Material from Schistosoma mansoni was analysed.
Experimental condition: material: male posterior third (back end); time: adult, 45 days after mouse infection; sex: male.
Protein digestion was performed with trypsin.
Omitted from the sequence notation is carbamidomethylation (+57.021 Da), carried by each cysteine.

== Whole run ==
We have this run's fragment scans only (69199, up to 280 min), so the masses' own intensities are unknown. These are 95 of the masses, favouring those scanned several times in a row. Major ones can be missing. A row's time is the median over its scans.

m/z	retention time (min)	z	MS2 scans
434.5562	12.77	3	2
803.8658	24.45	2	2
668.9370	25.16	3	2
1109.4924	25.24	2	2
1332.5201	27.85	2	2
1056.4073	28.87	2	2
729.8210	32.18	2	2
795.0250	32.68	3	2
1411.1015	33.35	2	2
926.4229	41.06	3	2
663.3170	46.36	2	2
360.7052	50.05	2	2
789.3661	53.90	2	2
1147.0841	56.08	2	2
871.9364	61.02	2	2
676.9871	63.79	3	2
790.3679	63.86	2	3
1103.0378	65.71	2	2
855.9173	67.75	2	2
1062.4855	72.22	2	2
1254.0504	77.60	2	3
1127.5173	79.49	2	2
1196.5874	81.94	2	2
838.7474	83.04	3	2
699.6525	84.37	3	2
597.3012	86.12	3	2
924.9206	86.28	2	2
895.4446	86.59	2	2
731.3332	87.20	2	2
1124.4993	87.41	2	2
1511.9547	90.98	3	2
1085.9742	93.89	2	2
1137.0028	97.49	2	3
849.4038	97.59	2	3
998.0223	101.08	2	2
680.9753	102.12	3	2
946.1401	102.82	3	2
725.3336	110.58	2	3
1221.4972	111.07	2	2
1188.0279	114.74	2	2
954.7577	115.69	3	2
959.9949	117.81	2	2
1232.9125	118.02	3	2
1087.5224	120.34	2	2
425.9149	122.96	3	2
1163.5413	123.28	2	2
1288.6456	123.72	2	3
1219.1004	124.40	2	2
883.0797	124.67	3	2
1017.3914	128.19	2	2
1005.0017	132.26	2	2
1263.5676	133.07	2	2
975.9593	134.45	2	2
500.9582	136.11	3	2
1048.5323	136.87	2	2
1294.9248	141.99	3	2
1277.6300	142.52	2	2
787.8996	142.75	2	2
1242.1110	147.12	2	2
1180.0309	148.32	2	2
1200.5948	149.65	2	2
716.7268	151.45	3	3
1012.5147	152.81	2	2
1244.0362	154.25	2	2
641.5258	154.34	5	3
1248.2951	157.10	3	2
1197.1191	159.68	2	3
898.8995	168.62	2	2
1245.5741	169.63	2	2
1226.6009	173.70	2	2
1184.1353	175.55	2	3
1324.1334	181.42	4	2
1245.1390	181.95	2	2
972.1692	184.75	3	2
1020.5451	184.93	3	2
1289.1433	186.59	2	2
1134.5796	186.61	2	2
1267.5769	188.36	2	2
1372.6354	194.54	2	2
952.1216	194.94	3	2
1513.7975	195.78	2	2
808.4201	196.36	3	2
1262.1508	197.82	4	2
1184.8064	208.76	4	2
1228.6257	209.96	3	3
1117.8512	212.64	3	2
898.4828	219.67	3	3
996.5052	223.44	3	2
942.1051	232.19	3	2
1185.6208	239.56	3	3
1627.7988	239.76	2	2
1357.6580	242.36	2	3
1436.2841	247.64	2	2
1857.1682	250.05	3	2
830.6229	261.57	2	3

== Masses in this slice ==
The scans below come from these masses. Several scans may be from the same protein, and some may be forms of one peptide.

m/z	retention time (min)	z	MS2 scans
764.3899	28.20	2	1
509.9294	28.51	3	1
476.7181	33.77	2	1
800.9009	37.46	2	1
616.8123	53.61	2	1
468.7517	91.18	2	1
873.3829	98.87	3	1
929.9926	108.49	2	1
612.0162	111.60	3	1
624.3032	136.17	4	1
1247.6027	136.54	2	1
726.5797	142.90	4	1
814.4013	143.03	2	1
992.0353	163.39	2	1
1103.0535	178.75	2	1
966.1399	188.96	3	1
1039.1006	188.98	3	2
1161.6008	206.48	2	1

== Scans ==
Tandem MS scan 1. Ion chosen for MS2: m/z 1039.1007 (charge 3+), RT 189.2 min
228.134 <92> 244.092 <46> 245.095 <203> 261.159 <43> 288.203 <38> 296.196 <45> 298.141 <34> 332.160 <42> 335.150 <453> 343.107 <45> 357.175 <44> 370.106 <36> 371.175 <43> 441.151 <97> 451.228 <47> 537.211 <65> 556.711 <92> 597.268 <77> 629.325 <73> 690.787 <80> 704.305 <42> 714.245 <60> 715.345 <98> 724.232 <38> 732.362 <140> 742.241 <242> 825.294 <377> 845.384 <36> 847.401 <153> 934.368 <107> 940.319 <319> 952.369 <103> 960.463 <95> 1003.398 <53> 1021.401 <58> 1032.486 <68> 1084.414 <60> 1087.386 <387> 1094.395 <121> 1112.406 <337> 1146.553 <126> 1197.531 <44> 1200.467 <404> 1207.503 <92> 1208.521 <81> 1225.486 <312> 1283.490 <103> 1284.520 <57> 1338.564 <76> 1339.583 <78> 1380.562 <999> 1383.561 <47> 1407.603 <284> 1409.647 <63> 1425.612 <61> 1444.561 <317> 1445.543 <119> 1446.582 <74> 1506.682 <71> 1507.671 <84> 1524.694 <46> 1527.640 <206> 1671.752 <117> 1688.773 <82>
Hits:
#1 EACEDHPLCIISVFPM(+15.99)LFDCQSDCR - probable, 90%
From: protein disulfide-isomerase (A0A3Q0KSZ2)
Peak annotations: {"245.095": "PM(+15.99) internal", "261.159": "LF internal", "335.150": "y2", "343.107": "b3-H2O", "371.175": "PLC internal", "537.211": "y4", "556.711": "b9^2+", "704.305": "b12-H2O^2+", "714.245": "a6", "724.232": "b6-H2O", "742.241": "b6", "825.294": "y6", "934.368": "b8-H2O", "940.319": "y7", "952.369": "b8", "1084.414": "a9", "1087.386": "y8", "1094.395": "b9-H2O", "1112.406": "b9", "1200.467": "y9", "1207.503": "b10-H2O", "1225.486": "b10", "1338.564": "b11", "1380.562": "y11-CH4SO", "1407.603": "b12-H2O", "1425.612": "b12", "1444.561": "y11", "1506.682": "b13-H2O", "1524.694": "b13", "1671.752": "b14"}

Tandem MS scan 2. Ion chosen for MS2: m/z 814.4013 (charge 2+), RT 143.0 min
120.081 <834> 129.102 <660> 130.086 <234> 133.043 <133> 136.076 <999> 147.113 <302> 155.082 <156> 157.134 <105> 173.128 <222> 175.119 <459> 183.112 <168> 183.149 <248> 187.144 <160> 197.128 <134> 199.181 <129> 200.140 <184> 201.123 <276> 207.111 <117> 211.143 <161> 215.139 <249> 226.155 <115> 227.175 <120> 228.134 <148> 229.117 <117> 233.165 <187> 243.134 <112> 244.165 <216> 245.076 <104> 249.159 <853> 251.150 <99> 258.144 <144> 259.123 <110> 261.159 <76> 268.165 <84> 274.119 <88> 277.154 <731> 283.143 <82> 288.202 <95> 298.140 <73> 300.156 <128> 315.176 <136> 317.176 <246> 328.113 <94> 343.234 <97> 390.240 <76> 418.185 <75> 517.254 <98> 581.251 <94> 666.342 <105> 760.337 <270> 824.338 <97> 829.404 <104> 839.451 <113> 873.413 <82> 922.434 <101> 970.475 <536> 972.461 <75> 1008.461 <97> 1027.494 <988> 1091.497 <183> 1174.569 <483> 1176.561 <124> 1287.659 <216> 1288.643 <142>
Hits:
#1 YILFGPLNEVCM(+15.99)R - secure, 99%
From: Glycogen [starch] synthase (A0A3Q0KCW2)
Peak annotations: {"120.081": "imm(F)", "133.043": "imm(C(cam))", "136.076": "imm(Y)", "175.119": "y1", "249.159": "a2", "268.165": "GPL internal", "277.154": "b2", "390.240": "b3", "418.185": "y3-CH4SO", "517.254": "y4-CH4SO", "581.251": "y4", "760.337": "y6-CH4SO", "824.338": "y6", "970.475": "y8-CH4SO", "1027.494": "y9-CH4SO", "1091.497": "y9", "1174.569": "y10-CH4SO", "1287.659": "y11-CH4SO", "1288.643": "b11-H2O"}

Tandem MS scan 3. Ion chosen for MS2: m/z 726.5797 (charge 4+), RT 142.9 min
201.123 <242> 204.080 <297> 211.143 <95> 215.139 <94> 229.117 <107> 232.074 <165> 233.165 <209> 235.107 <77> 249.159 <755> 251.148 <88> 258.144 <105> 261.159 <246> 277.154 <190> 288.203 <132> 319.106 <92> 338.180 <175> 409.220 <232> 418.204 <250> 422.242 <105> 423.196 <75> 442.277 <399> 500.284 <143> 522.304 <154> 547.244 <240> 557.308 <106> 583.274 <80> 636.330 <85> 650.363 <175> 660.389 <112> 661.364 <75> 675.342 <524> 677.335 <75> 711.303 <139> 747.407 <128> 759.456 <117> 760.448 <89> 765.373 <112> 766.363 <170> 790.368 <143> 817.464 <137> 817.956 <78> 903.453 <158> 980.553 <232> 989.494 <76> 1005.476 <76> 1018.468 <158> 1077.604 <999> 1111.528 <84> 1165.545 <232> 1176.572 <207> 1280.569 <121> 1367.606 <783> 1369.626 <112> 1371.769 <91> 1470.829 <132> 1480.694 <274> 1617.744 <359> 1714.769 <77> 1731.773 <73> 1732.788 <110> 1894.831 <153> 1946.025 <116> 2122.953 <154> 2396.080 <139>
Hits:
#1 YLCASSVDLYNHLSDFDLDKEAGDR - probable, 90%
From: Glycogen [starch] synthase (A0A3Q0KCW2)
Peak annotations: {"201.123": "LS internal", "204.080": "CA-CO internal", "229.117": "DL internal", "232.074": "CA internal", "249.159": "a2", "251.148": "HL internal", "258.144": "KE internal", "277.154": "b2", "319.106": "CAS internal", "338.180": "y6^2+", "418.204": "y4", "547.244": "y5", "583.274": "y10^2+", "675.342": "y6", "790.368": "y7", "903.453": "y8", "1018.468": "y9", "1111.528": "y19^2+", "1165.545": "y10", "1280.569": "y11", "1367.606": "y12", "1480.694": "y13", "1617.744": "y14", "1714.769": "y15-NH3", "1731.773": "y15", "1732.788": "y15 iso1", "1894.831": "y16", "2122.953": "y18", "2396.080": "y21"}

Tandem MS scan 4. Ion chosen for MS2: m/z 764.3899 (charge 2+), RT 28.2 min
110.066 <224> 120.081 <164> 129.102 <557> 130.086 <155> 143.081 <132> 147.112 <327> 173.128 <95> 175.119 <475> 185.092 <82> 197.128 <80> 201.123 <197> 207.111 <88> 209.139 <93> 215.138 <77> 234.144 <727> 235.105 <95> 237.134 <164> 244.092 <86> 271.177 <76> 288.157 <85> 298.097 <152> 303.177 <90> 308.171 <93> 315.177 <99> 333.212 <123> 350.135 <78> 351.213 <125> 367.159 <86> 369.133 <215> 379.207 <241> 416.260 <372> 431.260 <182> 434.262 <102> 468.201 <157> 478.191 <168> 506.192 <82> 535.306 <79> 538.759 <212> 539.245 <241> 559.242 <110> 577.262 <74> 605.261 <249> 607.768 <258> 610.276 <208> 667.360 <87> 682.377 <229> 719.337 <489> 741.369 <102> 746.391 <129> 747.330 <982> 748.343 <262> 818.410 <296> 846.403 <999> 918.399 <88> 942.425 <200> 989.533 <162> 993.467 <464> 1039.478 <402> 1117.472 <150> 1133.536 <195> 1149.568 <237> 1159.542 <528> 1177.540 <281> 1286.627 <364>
Hits:
#1 AAVHCAHVFTTVSK - secure, 99%
From: Glycogen [starch] synthase (A0A3Q0KCW2)
Peak annotations: {"120.081": "imm(F)", "129.102": "y1-H2O", "130.086": "y1-NH3", "143.081": "b2", "147.112": "y1", "173.128": "TV-CO internal", "201.123": "TV internal", "209.139": "VH-CO internal", "234.144": "y2", "237.134": "VH internal", "298.097": "HC internal", "308.171": "AVH internal", "333.212": "y3", "351.213": "a4", "369.133": "HCA internal", "379.207": "b4", "434.262": "y4", "468.201": "AVHC internal", "506.192": "HCAH internal", "535.306": "y5", "538.759": "b10-H2O^2+", "539.245": "b5", "610.276": "b6", "682.377": "y6", "719.337": "a7", "747.330": "b7", "818.410": "a8", "846.403": "b8", "989.533": "y9", "993.467": "b9", "1149.568": "y10", "1177.540": "b11-H2O", "1286.627": "y11"}

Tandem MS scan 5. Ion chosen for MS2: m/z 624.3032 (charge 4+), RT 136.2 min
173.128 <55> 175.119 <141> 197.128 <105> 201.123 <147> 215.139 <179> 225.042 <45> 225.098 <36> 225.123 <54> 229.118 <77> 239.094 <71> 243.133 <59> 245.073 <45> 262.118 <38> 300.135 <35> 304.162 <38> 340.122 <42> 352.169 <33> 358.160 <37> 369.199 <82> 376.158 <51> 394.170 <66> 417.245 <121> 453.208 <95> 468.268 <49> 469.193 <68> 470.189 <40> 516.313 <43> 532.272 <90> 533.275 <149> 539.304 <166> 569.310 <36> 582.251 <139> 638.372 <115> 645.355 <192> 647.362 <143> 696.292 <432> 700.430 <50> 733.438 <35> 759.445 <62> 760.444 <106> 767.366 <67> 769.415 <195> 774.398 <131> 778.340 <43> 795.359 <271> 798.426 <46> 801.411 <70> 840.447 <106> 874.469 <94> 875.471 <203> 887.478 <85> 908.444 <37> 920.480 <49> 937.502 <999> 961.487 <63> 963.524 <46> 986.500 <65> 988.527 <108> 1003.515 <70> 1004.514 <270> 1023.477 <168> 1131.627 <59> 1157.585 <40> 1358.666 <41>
Hits:
#1 HSDLENVLDIGGSGYPAMVAVHGR - probable, 90%
From: protein disulfide-isomerase (A0A3Q0KSZ2)
Peak annotations: {"175.119": "y1", "201.123": "DL-CO internal", "215.139": "LE-CO internal", "225.098": "b2", "225.123": "LE-H2O internal", "229.118": "DL internal", "243.133": "LE internal", "300.135": "PAM internal", "340.122": "b3", "352.169": "y3-NH3", "358.160": "DLE internal", "369.199": "y3", "453.208": "b4", "468.268": "y4", "539.304": "y5", "569.310": "PAMVAV internal", "582.251": "b5", "638.372": "y6", "696.292": "b6", "767.366": "a7", "769.415": "y7", "778.340": "b7-NH3", "795.359": "b7", "840.447": "y8", "908.444": "b8", "920.480": "y9-NH3", "937.502": "y9", "1023.477": "b9", "1157.585": "y11", "1358.666": "y14"}

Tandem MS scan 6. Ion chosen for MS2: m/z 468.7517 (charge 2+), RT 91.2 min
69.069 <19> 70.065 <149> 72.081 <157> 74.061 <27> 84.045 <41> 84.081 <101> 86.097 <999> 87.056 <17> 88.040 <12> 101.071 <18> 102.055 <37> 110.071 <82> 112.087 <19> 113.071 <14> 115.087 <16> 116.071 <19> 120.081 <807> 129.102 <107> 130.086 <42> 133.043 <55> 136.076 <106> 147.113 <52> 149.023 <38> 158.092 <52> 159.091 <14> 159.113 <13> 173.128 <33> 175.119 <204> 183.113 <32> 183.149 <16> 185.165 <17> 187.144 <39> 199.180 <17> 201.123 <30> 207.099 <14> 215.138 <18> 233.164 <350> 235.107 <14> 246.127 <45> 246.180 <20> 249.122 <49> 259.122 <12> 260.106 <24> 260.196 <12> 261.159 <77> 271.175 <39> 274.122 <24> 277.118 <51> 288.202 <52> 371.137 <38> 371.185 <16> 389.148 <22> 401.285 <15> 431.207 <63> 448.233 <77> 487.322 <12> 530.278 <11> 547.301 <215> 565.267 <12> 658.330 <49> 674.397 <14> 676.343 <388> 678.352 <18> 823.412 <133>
Hits:
#1 LFEVCLR - secure, 99%
From: Glycogen [starch] synthase (A0A3Q0KCW2)
Peak annotations: {"72.081": "imm(V)", "84.045": "imm(E-H2O)", "86.097": "imm(L/I)", "102.055": "imm(E)", "112.087": "imm(R-NH3)", "120.081": "imm(F)", "133.043": "imm(C(cam))", "158.092": "y1-NH3", "175.119": "y1", "233.164": "a2", "246.127": "CL-CO internal", "249.122": "FE-CO internal", "260.106": "VC internal", "261.159": "b2", "271.175": "y2-NH3", "274.122": "CL internal", "277.118": "FE internal", "288.202": "y2", "371.137": "EVC-H2O internal", "389.148": "EVC internal", "431.207": "y3-NH3", "448.233": "y3", "530.278": "y4-NH3", "547.301": "y4", "658.330": "y5-H2O", "676.343": "y5", "823.412": "y6"}

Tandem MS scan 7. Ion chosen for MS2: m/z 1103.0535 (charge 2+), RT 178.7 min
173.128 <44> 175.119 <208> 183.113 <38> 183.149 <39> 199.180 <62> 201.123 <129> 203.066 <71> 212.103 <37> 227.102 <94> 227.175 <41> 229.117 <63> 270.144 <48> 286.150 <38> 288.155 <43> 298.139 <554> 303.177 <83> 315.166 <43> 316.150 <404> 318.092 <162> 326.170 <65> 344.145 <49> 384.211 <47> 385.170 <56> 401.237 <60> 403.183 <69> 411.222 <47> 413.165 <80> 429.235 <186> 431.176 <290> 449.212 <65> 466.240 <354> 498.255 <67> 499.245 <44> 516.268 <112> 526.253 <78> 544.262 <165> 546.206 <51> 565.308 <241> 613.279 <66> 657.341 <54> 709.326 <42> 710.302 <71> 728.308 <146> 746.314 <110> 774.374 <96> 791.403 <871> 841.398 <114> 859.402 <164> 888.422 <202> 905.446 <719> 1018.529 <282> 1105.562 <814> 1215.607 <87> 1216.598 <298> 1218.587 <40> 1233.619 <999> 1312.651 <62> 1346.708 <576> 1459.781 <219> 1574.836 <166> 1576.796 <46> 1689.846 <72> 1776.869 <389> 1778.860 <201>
Hits:
#1 DSLISDDLIQSINPEVYQR - secure, 99%
From: Glycogen [starch] synthase (A0A3Q0KCW2)
Peak annotations: {"173.128": "SL-CO internal", "175.119": "y1", "183.113": "SL-H2O internal", "199.180": "LI-CO internal", "201.123": "SL internal", "203.066": "b2", "212.103": "NP internal", "227.102": "PE internal", "227.175": "LI internal", "229.117": "DL internal", "286.150": "y2-NH3", "288.155": "a3", "298.139": "b3-H2O", "303.177": "y2", "315.166": "SIN internal", "316.150": "b3", "318.092": "SDD internal", "326.170": "PEV internal", "344.145": "DDL internal", "401.237": "a4", "411.222": "b4-H2O", "429.235": "b4", "431.176": "ISDD internal", "449.212": "y3-NH3", "466.240": "y3", "498.255": "b5-H2O", "516.268": "b5", "565.308": "y4", "613.279": "b6-H2O", "728.308": "b7-H2O", "746.314": "b7", "774.374": "y6-NH3", "791.403": "y6", "841.398": "b8-H2O", "859.402": "b8", "888.422": "y7-NH3", "905.446": "y7", "1018.529": "y8", "1105.562": "y9", "1215.607": "y10-H2O", "1216.598": "y10-NH3", "1233.619": "y10", "1346.708": "y11", "1459.781": "y12", "1689.846": "y14", "1776.869": "y15"}

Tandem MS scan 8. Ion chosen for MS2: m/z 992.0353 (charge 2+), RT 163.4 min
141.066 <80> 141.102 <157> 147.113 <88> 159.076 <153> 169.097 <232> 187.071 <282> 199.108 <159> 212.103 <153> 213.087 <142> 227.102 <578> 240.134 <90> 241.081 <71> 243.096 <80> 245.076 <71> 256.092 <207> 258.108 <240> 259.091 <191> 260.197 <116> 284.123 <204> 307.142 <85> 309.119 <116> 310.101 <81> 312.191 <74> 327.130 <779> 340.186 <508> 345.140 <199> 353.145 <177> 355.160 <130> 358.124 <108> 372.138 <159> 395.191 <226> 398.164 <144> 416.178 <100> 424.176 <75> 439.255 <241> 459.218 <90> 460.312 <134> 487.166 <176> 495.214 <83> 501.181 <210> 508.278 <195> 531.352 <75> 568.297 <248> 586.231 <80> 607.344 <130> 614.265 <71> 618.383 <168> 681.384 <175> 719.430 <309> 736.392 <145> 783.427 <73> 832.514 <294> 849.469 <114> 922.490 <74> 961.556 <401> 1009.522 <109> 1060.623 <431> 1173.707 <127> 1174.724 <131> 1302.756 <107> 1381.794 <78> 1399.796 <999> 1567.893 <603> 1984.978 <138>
Hits:
#1 ADASAPAPEIVELTSASILK - secure, 99%
From: protein disulfide-isomerase (A0A3Q0KSZ2)
Peak annotations: {"141.102": "AP-CO internal", "147.113": "y1", "159.076": "a2", "169.097": "AP internal", "187.071": "b2", "199.108": "PE-CO internal", "227.102": "PE internal", "240.134": "APA internal", "258.108": "b3", "260.197": "y2", "327.130": "b4-H2O", "340.186": "PEI internal", "345.140": "b4", "395.191": "PAPE internal", "398.164": "b5-H2O", "416.178": "b5", "439.255": "PEIV internal", "460.312": "y4", "495.214": "b6-H2O", "508.278": "PAPEI internal", "531.352": "y5", "568.297": "PEIVE internal", "607.344": "PAPEIV internal", "618.383": "y6", "681.384": "PEIVEL internal", "719.430": "y7", "832.514": "y8", "961.556": "y9", "1060.623": "y10", "1173.707": "y11", "1302.756": "y12", "1381.794": "y13-H2O", "1399.796": "y13", "1567.893": "y15"}

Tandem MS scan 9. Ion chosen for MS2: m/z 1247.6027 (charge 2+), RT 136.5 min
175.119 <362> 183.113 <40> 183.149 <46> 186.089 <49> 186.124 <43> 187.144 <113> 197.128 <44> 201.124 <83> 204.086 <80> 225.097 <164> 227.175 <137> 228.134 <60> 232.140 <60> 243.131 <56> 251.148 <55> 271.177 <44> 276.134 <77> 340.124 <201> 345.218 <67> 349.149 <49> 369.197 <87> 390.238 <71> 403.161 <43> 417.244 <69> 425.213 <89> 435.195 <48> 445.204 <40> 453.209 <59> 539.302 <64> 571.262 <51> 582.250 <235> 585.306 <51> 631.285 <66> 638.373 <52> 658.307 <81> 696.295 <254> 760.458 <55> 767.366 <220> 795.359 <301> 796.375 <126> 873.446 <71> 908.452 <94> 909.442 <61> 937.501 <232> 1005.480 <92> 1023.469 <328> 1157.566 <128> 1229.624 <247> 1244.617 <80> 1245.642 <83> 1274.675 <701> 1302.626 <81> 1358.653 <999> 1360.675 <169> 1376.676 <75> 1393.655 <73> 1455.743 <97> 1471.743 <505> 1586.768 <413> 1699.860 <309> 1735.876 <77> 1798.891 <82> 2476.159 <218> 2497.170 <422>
The same neutral mass as scan 5, at another charge and at about the same time. Recurring here: that scan's b8, b9, y1, y3, y5, y6, y9 and y14.
Hits:
#1 HSDLENVLDIGGSGYPAMVAVHGR - probable, 90%
From: protein disulfide-isomerase (A0A3Q0KSZ2)
Peak annotations: {"175.119": "y1", "225.097": "b2", "228.134": "IGG internal", "232.140": "y2", "340.124": "b3", "369.197": "y3", "425.213": "a4", "435.195": "b4-H2O", "453.209": "b4", "539.302": "y5", "582.250": "b5", "638.373": "y6", "696.295": "b6", "767.366": "a7", "795.359": "b7", "908.452": "b8", "937.501": "y9", "1023.469": "b9", "1244.617": "y12", "1358.653": "y14", "1471.743": "y15", "1586.768": "y16", "1699.860": "y17"}

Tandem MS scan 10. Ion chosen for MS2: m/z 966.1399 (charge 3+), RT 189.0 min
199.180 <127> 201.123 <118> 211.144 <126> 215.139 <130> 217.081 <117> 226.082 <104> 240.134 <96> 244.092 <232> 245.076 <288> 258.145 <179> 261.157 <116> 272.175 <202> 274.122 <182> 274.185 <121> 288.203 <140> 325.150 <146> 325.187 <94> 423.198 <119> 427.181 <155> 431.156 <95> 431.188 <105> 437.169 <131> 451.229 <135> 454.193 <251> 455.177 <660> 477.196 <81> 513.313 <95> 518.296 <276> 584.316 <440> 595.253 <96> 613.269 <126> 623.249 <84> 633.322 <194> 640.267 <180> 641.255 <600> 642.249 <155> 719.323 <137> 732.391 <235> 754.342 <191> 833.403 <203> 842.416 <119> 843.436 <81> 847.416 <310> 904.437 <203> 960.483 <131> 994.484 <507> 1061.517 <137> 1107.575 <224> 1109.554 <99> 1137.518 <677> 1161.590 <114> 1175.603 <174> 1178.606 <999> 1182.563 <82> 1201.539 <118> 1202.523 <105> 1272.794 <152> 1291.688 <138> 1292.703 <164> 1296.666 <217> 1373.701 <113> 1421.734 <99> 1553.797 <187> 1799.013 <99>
Hits:
#1 VIFHPEFLSSTNPLLPM(+15.99)DYEEFVR - uncertain, 60%
From: Glycogen [starch] synthase (A0A3Q0KCW2), if the peptide is right
Peak annotations: {"274.185": "y2", "842.416": "y6", "960.483": "p-NH3^3+", "1109.554": "b19^2+", "1137.518": "y9-CH4SO", "1201.539": "y9"}

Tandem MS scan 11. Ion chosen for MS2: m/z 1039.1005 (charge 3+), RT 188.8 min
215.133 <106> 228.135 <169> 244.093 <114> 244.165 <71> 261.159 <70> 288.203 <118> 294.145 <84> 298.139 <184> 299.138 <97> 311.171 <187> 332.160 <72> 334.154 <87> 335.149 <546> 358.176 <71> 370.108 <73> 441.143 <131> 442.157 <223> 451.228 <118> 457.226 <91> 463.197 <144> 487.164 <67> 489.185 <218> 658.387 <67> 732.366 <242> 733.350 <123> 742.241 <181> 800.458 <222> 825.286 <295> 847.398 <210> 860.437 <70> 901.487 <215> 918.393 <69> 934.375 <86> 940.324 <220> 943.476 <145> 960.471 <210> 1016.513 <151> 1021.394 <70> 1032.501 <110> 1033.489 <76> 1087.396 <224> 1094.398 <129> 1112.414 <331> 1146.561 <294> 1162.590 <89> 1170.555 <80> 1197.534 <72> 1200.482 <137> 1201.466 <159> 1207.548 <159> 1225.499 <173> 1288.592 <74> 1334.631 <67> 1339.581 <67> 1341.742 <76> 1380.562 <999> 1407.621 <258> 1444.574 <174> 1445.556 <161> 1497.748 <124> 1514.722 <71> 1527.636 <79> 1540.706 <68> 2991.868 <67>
The same precursor as scan 1 and at about the same time. Recurring here: that scan's b9, b10, y2, y6, y7, y8, y9 and y11.
Hits:
#1 EACEDHPLCIISVFPM(+15.99)LFDCQSDCR - probable, 90%
From: protein disulfide-isomerase (A0A3Q0KSZ2)
Peak annotations: {"335.149": "y2", "742.241": "b6", "825.286": "y6", "934.375": "b8-H2O", "940.324": "y7", "1087.396": "y8", "1094.398": "b9-H2O", "1112.414": "b9", "1200.482": "y9", "1225.499": "b10", "1380.562": "y11-CH4SO", "1407.621": "b12-H2O", "1444.574": "y11", "1527.636": "y12-CH4SO"}

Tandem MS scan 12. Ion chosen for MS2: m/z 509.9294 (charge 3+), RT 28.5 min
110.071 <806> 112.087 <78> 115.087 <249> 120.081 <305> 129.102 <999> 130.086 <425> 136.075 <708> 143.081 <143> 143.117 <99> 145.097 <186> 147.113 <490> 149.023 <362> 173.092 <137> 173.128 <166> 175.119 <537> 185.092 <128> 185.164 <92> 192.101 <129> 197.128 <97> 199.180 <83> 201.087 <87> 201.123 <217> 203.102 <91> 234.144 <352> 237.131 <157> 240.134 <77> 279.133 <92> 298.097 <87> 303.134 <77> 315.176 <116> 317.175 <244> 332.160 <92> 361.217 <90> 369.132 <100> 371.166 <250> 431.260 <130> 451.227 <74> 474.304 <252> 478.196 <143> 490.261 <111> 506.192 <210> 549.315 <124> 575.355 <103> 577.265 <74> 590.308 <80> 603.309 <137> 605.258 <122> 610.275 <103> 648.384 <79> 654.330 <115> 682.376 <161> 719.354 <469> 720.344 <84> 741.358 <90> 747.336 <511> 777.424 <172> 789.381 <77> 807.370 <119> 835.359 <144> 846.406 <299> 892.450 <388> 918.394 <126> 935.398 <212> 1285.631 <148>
The same neutral mass as scan 4, at another charge and at about the same time. Recurring here: that scan's b2, b6, b7, b8, y1, y2 and y6.
Hits:
#1 AAVHCAHVFTTVSK - probable, 90%
From: Glycogen [starch] synthase (A0A3Q0KCW2)
Peak annotations: {"110.071": "imm(H)", "115.087": "a2", "120.081": "imm(F)", "129.102": "y1-H2O", "130.086": "y1-NH3", "143.081": "b2", "147.113": "y1", "234.144": "y2", "369.132": "HCA internal", "506.192": "HCAH internal", "610.275": "b6", "682.376": "y6", "747.336": "b7", "846.406": "b8"}

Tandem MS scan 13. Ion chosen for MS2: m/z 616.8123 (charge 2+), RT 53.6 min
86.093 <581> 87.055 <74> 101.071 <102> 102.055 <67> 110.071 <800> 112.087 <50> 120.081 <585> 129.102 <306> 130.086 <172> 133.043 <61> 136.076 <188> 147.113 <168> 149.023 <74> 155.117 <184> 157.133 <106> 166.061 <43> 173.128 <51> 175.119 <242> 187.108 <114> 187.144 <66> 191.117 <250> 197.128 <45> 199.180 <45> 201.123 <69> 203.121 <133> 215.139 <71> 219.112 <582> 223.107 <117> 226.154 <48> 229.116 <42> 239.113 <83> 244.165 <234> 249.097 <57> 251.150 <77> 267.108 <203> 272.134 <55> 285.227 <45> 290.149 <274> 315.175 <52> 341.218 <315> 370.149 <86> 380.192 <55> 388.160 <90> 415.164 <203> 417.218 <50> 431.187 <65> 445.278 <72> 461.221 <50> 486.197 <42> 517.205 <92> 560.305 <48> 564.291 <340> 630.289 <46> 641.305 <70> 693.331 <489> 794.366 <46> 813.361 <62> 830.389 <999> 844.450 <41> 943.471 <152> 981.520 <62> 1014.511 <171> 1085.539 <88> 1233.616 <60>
Hits:
#1 FAALHEFQNR - secure, 99%
From: Glycogen [starch] synthase (A0A3Q0KCW2)
Peak annotations: {"87.055": "imm(N)", "101.071": "imm(Q)", "102.055": "imm(E)", "110.071": "imm(H)", "112.087": "imm(R-NH3)", "120.081": "imm(F)", "175.119": "y1", "191.117": "a2", "219.112": "b2", "239.113": "HE-CO internal", "249.097": "HE-H2O internal", "251.150": "LH internal", "267.108": "HE internal", "290.149": "b3", "380.192": "LHE internal", "417.218": "y3", "564.291": "y4", "693.331": "y5", "813.361": "y6-NH3", "830.389": "y6", "943.471": "y7", "1014.511": "y8", "1085.539": "y9"}

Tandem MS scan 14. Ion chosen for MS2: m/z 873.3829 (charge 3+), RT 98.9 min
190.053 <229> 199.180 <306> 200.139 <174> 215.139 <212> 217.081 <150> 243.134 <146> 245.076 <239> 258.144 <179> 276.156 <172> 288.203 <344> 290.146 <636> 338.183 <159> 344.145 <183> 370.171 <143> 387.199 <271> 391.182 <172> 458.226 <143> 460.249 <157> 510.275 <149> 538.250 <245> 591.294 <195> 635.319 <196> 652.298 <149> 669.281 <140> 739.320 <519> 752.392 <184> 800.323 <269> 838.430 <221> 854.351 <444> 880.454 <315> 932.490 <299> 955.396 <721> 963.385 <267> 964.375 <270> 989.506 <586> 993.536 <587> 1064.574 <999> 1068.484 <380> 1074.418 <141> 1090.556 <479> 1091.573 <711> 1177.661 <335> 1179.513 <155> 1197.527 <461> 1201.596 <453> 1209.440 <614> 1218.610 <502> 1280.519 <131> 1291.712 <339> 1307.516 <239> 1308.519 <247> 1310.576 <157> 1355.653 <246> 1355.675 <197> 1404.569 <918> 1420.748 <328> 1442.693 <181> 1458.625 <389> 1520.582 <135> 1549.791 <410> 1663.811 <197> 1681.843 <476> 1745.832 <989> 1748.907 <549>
Hits:
#1 TGSGSSDGSDKDDVIELTDSNFDEK - probable, 90%
From: protein disulfide-isomerase (A0A3Q0KSZ2)
Peak annotations: {"258.144": "y2-H2O", "276.156": "y2", "370.171": "y6^2+", "391.182": "y3", "458.226": "KDDV internal", "538.250": "y4", "652.298": "y5", "739.320": "y6", "854.351": "y7", "955.396": "y8", "1068.484": "y9", "1179.513": "y10-H2O", "1197.527": "y10", "1209.440": "b13", "1280.519": "a14", "1308.519": "b14", "1404.569": "b15-NH3"}

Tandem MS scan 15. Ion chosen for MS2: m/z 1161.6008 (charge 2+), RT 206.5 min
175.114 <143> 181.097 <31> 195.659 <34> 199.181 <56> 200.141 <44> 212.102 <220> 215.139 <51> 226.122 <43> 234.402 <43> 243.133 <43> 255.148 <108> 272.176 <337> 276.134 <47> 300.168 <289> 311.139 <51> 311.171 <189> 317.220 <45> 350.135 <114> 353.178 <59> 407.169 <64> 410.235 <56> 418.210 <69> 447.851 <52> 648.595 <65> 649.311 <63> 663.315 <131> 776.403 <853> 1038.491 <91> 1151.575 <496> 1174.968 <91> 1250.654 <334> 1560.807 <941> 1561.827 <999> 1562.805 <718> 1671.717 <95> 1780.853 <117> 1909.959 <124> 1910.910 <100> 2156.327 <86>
Hits:
#1 WLIEGYPNVVLFDIGSSAWR - probable, 90%
From: Glycogen [starch] synthase (A0A3Q0KCW2)
Peak annotations: {"212.102": "PN internal", "215.139": "IE-CO internal", "243.133": "IE internal", "272.176": "a2", "300.168": "b2", "311.171": "PNV internal", "350.135": "EGY internal", "410.235": "PNVV internal", "663.315": "y6", "776.403": "y7", "1038.491": "y9", "1151.575": "y10", "1250.654": "y11", "1560.807": "y14"}

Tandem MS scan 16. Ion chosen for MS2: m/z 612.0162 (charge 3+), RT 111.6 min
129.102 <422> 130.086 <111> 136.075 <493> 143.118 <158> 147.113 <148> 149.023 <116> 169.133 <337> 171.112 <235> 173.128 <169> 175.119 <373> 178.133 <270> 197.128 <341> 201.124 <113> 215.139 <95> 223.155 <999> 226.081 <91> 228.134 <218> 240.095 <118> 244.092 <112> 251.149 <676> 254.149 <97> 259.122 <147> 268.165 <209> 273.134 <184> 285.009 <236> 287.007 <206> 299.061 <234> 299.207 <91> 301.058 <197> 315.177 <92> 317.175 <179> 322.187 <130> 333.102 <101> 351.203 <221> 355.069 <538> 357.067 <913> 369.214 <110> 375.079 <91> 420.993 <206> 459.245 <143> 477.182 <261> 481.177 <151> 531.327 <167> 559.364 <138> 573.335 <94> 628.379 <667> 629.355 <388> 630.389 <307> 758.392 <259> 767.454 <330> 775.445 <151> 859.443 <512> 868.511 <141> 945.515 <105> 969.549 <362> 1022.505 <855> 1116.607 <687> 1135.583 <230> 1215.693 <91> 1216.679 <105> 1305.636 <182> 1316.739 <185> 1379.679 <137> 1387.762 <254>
Hits:
#1 HLPVATVFTTHATLLGR - secure, 99%
From: Glycogen [starch] synthase (A0A3Q0KCW2)
Peak annotations: {"175.119": "y1", "223.155": "a2", "251.149": "b2", "268.165": "PVA internal", "369.214": "PVAT internal", "559.364": "y5", "630.389": "y6", "767.454": "y7", "868.511": "y8", "969.549": "y9", "1116.607": "y10", "1215.693": "y11", "1316.739": "y12", "1387.762": "y13"}
Probable co-eluting peptide: IGGVQNEIYTEGLHFR (3+), giving b2 171.112, b3 228.134, y2 322.187, y3 459.245, y5 629.355, y6 758.392, y7 859.443, y8 1022.505

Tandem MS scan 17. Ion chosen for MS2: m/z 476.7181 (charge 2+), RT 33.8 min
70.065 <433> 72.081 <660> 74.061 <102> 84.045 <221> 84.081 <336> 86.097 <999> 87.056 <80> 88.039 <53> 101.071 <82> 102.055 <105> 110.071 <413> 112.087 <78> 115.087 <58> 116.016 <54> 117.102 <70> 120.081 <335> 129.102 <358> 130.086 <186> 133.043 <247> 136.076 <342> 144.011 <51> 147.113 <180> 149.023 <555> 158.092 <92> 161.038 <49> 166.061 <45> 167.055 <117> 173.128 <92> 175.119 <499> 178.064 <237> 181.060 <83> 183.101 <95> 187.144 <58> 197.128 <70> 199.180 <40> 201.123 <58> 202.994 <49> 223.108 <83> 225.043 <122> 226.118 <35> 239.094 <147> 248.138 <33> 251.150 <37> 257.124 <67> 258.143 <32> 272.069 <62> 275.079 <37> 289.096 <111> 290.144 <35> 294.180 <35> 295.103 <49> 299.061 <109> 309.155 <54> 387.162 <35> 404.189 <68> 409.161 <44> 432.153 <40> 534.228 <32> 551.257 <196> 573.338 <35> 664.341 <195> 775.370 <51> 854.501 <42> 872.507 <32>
Hits:
#1 CQLFNDR - secure, 99%
From: Glycogen [starch] synthase (A0A3Q0KCW2)
Peak annotations: {"84.045": "imm(Q-NH3)", "86.097": "imm(L/I)", "87.056": "imm(N)", "88.039": "imm(D)", "101.071": "imm(Q)", "112.087": "imm(R-NH3)", "120.081": "imm(F)", "133.043": "a1", "158.092": "y1-NH3", "175.119": "y1", "272.069": "b2-NH3", "289.096": "b2", "290.144": "y2", "387.162": "y3-NH3", "404.189": "y3", "534.228": "y4-NH3", "551.257": "y4", "664.341": "y5", "775.370": "y6-NH3"}

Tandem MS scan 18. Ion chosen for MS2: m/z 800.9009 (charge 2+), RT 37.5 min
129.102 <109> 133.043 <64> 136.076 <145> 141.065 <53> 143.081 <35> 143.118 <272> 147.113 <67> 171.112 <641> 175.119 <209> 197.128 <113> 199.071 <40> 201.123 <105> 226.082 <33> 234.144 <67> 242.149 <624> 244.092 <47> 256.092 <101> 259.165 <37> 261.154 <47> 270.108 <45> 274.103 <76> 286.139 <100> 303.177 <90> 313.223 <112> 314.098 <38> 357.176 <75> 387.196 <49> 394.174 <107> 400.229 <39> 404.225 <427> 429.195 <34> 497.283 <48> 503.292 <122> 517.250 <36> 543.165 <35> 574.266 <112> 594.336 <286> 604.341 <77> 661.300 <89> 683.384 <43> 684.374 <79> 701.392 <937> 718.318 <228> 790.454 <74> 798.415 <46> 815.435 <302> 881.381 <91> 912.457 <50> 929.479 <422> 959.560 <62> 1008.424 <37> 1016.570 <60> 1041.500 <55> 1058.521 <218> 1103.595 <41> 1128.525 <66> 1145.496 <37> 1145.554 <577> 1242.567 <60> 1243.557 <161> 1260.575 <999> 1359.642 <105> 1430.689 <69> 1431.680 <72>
Hits:
#1 VAAVDSENNPTVTQR - secure, 99%
From: protein disulfide-isomerase (A0A3Q0KSZ2)
Peak annotations: {"143.081": "AA internal", "143.118": "a2", "171.112": "b2", "175.119": "y1", "201.123": "TV internal", "226.082": "EN-H2O internal", "242.149": "b3", "244.092": "EN internal", "286.139": "AVD internal", "303.177": "y2", "357.176": "AAVD internal", "387.196": "y3-NH3", "404.225": "y3", "503.292": "y4", "604.341": "y5", "683.384": "y6-H2O", "701.392": "y6", "798.415": "y7-NH3", "815.435": "y7", "912.457": "y8-NH3", "929.479": "y8", "1041.500": "y9-NH3", "1058.521": "y9", "1128.525": "y10-NH3", "1145.554": "y10", "1242.567": "y11-H2O", "1243.557": "y11-NH3", "1260.575": "y11", "1359.642": "y12", "1430.689": "y13", "1431.680": "y13 iso1"}
Probable co-eluting peptide: GM(+15.99)M(+15.99)GSSGPAPVPPPAGR (2+), giving y4 400.229, y5 497.283, y6 594.336, y8 790.454

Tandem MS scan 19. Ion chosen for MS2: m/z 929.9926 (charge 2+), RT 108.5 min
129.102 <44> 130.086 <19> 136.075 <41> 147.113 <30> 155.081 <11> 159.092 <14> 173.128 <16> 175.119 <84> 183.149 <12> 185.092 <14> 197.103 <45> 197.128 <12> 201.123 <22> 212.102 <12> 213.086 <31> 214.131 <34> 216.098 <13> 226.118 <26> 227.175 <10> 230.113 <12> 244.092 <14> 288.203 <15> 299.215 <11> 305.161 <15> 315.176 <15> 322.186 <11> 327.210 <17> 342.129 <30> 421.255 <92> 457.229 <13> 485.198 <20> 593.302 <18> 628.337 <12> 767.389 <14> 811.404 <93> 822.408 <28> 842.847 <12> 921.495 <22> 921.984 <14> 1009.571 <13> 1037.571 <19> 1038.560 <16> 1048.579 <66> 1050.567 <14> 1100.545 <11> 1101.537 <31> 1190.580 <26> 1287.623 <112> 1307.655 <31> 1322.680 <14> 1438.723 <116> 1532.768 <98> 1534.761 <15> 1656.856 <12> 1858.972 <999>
Hits:
#1 GRIPQGSDLLTQGDVFR - secure, 99%
From: Glycogen [starch] synthase (A0A3Q0KCW2)
Peak annotations: {"175.119": "y1", "197.103": "b2-NH3", "214.131": "b2", "299.215": "a3", "305.161": "y2-NH3", "322.186": "y2", "327.210": "b3", "421.255": "y3", "485.198": "PQGSD internal", "593.302": "y5", "811.404": "b8", "822.408": "y7", "1009.571": "a10", "1037.571": "b10", "1048.579": "y9", "1307.655": "y12", "1438.723": "b14", "1532.768": "y14", "1858.972": "p"}

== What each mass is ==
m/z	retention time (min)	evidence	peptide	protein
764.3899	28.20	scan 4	AAVHCAHVFTTVSK	Glycogen [starch] synthase (A0A3Q0KCW2)
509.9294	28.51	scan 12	AAVHCAHVFTTVSK	Glycogen [starch] synthase (A0A3Q0KCW2)
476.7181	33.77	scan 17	CQLFNDR	Glycogen [starch] synthase (A0A3Q0KCW2)
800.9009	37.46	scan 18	VAAVDSENNPTVTQR	protein disulfide-isomerase (A0A3Q0KSZ2)
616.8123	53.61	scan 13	FAALHEFQNR	Glycogen [starch] synthase (A0A3Q0KCW2)
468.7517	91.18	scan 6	LFEVCLR	Glycogen [starch] synthase (A0A3Q0KCW2)
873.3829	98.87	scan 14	TGSGSSDGSDKDDVIELTDSNFDEK	protein disulfide-isomerase (A0A3Q0KSZ2)
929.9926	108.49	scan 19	GRIPQGSDLLTQGDVFR	Glycogen [starch] synthase (A0A3Q0KCW2)
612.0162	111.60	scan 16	HLPVATVFTTHATLLGR	Glycogen [starch] synthase (A0A3Q0KCW2)
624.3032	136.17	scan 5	HSDLENVLDIGGSGYPAMVAVHGR	protein disulfide-isomerase (A0A3Q0KSZ2)
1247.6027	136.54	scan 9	HSDLENVLDIGGSGYPAMVAVHGR	protein disulfide-isomerase (A0A3Q0KSZ2)
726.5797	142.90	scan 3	YLCASSVDLYNHLSDFDLDKEAGDR	Glycogen [starch] synthase (A0A3Q0KCW2)
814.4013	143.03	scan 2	YILFGPLNEVCM(+15.99)R	Glycogen [starch] synthase (A0A3Q0KCW2)
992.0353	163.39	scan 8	ADASAPAPEIVELTSASILK	protein disulfide-isomerase (A0A3Q0KSZ2)
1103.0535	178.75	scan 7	DSLISDDLIQSINPEVYQR	Glycogen [starch] synthase (A0A3Q0KCW2)
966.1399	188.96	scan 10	VIFHPEFLSSTNPLLPM(+15.99)DYEEFVR (uncertain)	Glycogen [starch] synthase (A0A3Q0KCW2), if the peptide is right
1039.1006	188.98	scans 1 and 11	EACEDHPLCIISVFPM(+15.99)LFDCQSDCR	protein disulfide-isomerase (A0A3Q0KSZ2)
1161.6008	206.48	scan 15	WLIEGYPNVVLFDIGSSAWR	Glycogen [starch] synthase (A0A3Q0KCW2)

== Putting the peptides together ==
- Scans 1, 5, 8, 9, 11, 14 and 18: 5 peptides of protein disulfide-isomerase (A0A3Q0KSZ2). These scans cover residues 74-88, 135-159, 254-298 and 327-350 of its 417 residues.
- Scans 2, 3, 4, 6, 7, 12, 13, 15, 16, 17 and 19: 10 peptides of Glycogen [starch] synthase (A0A3Q0KCW2). These scans cover residues 16-34, 70-82, 114-133, 208-249, 260-273, 300-309, 417-440 and 476-482 of its 713 residues. Scan 10 may belong here too.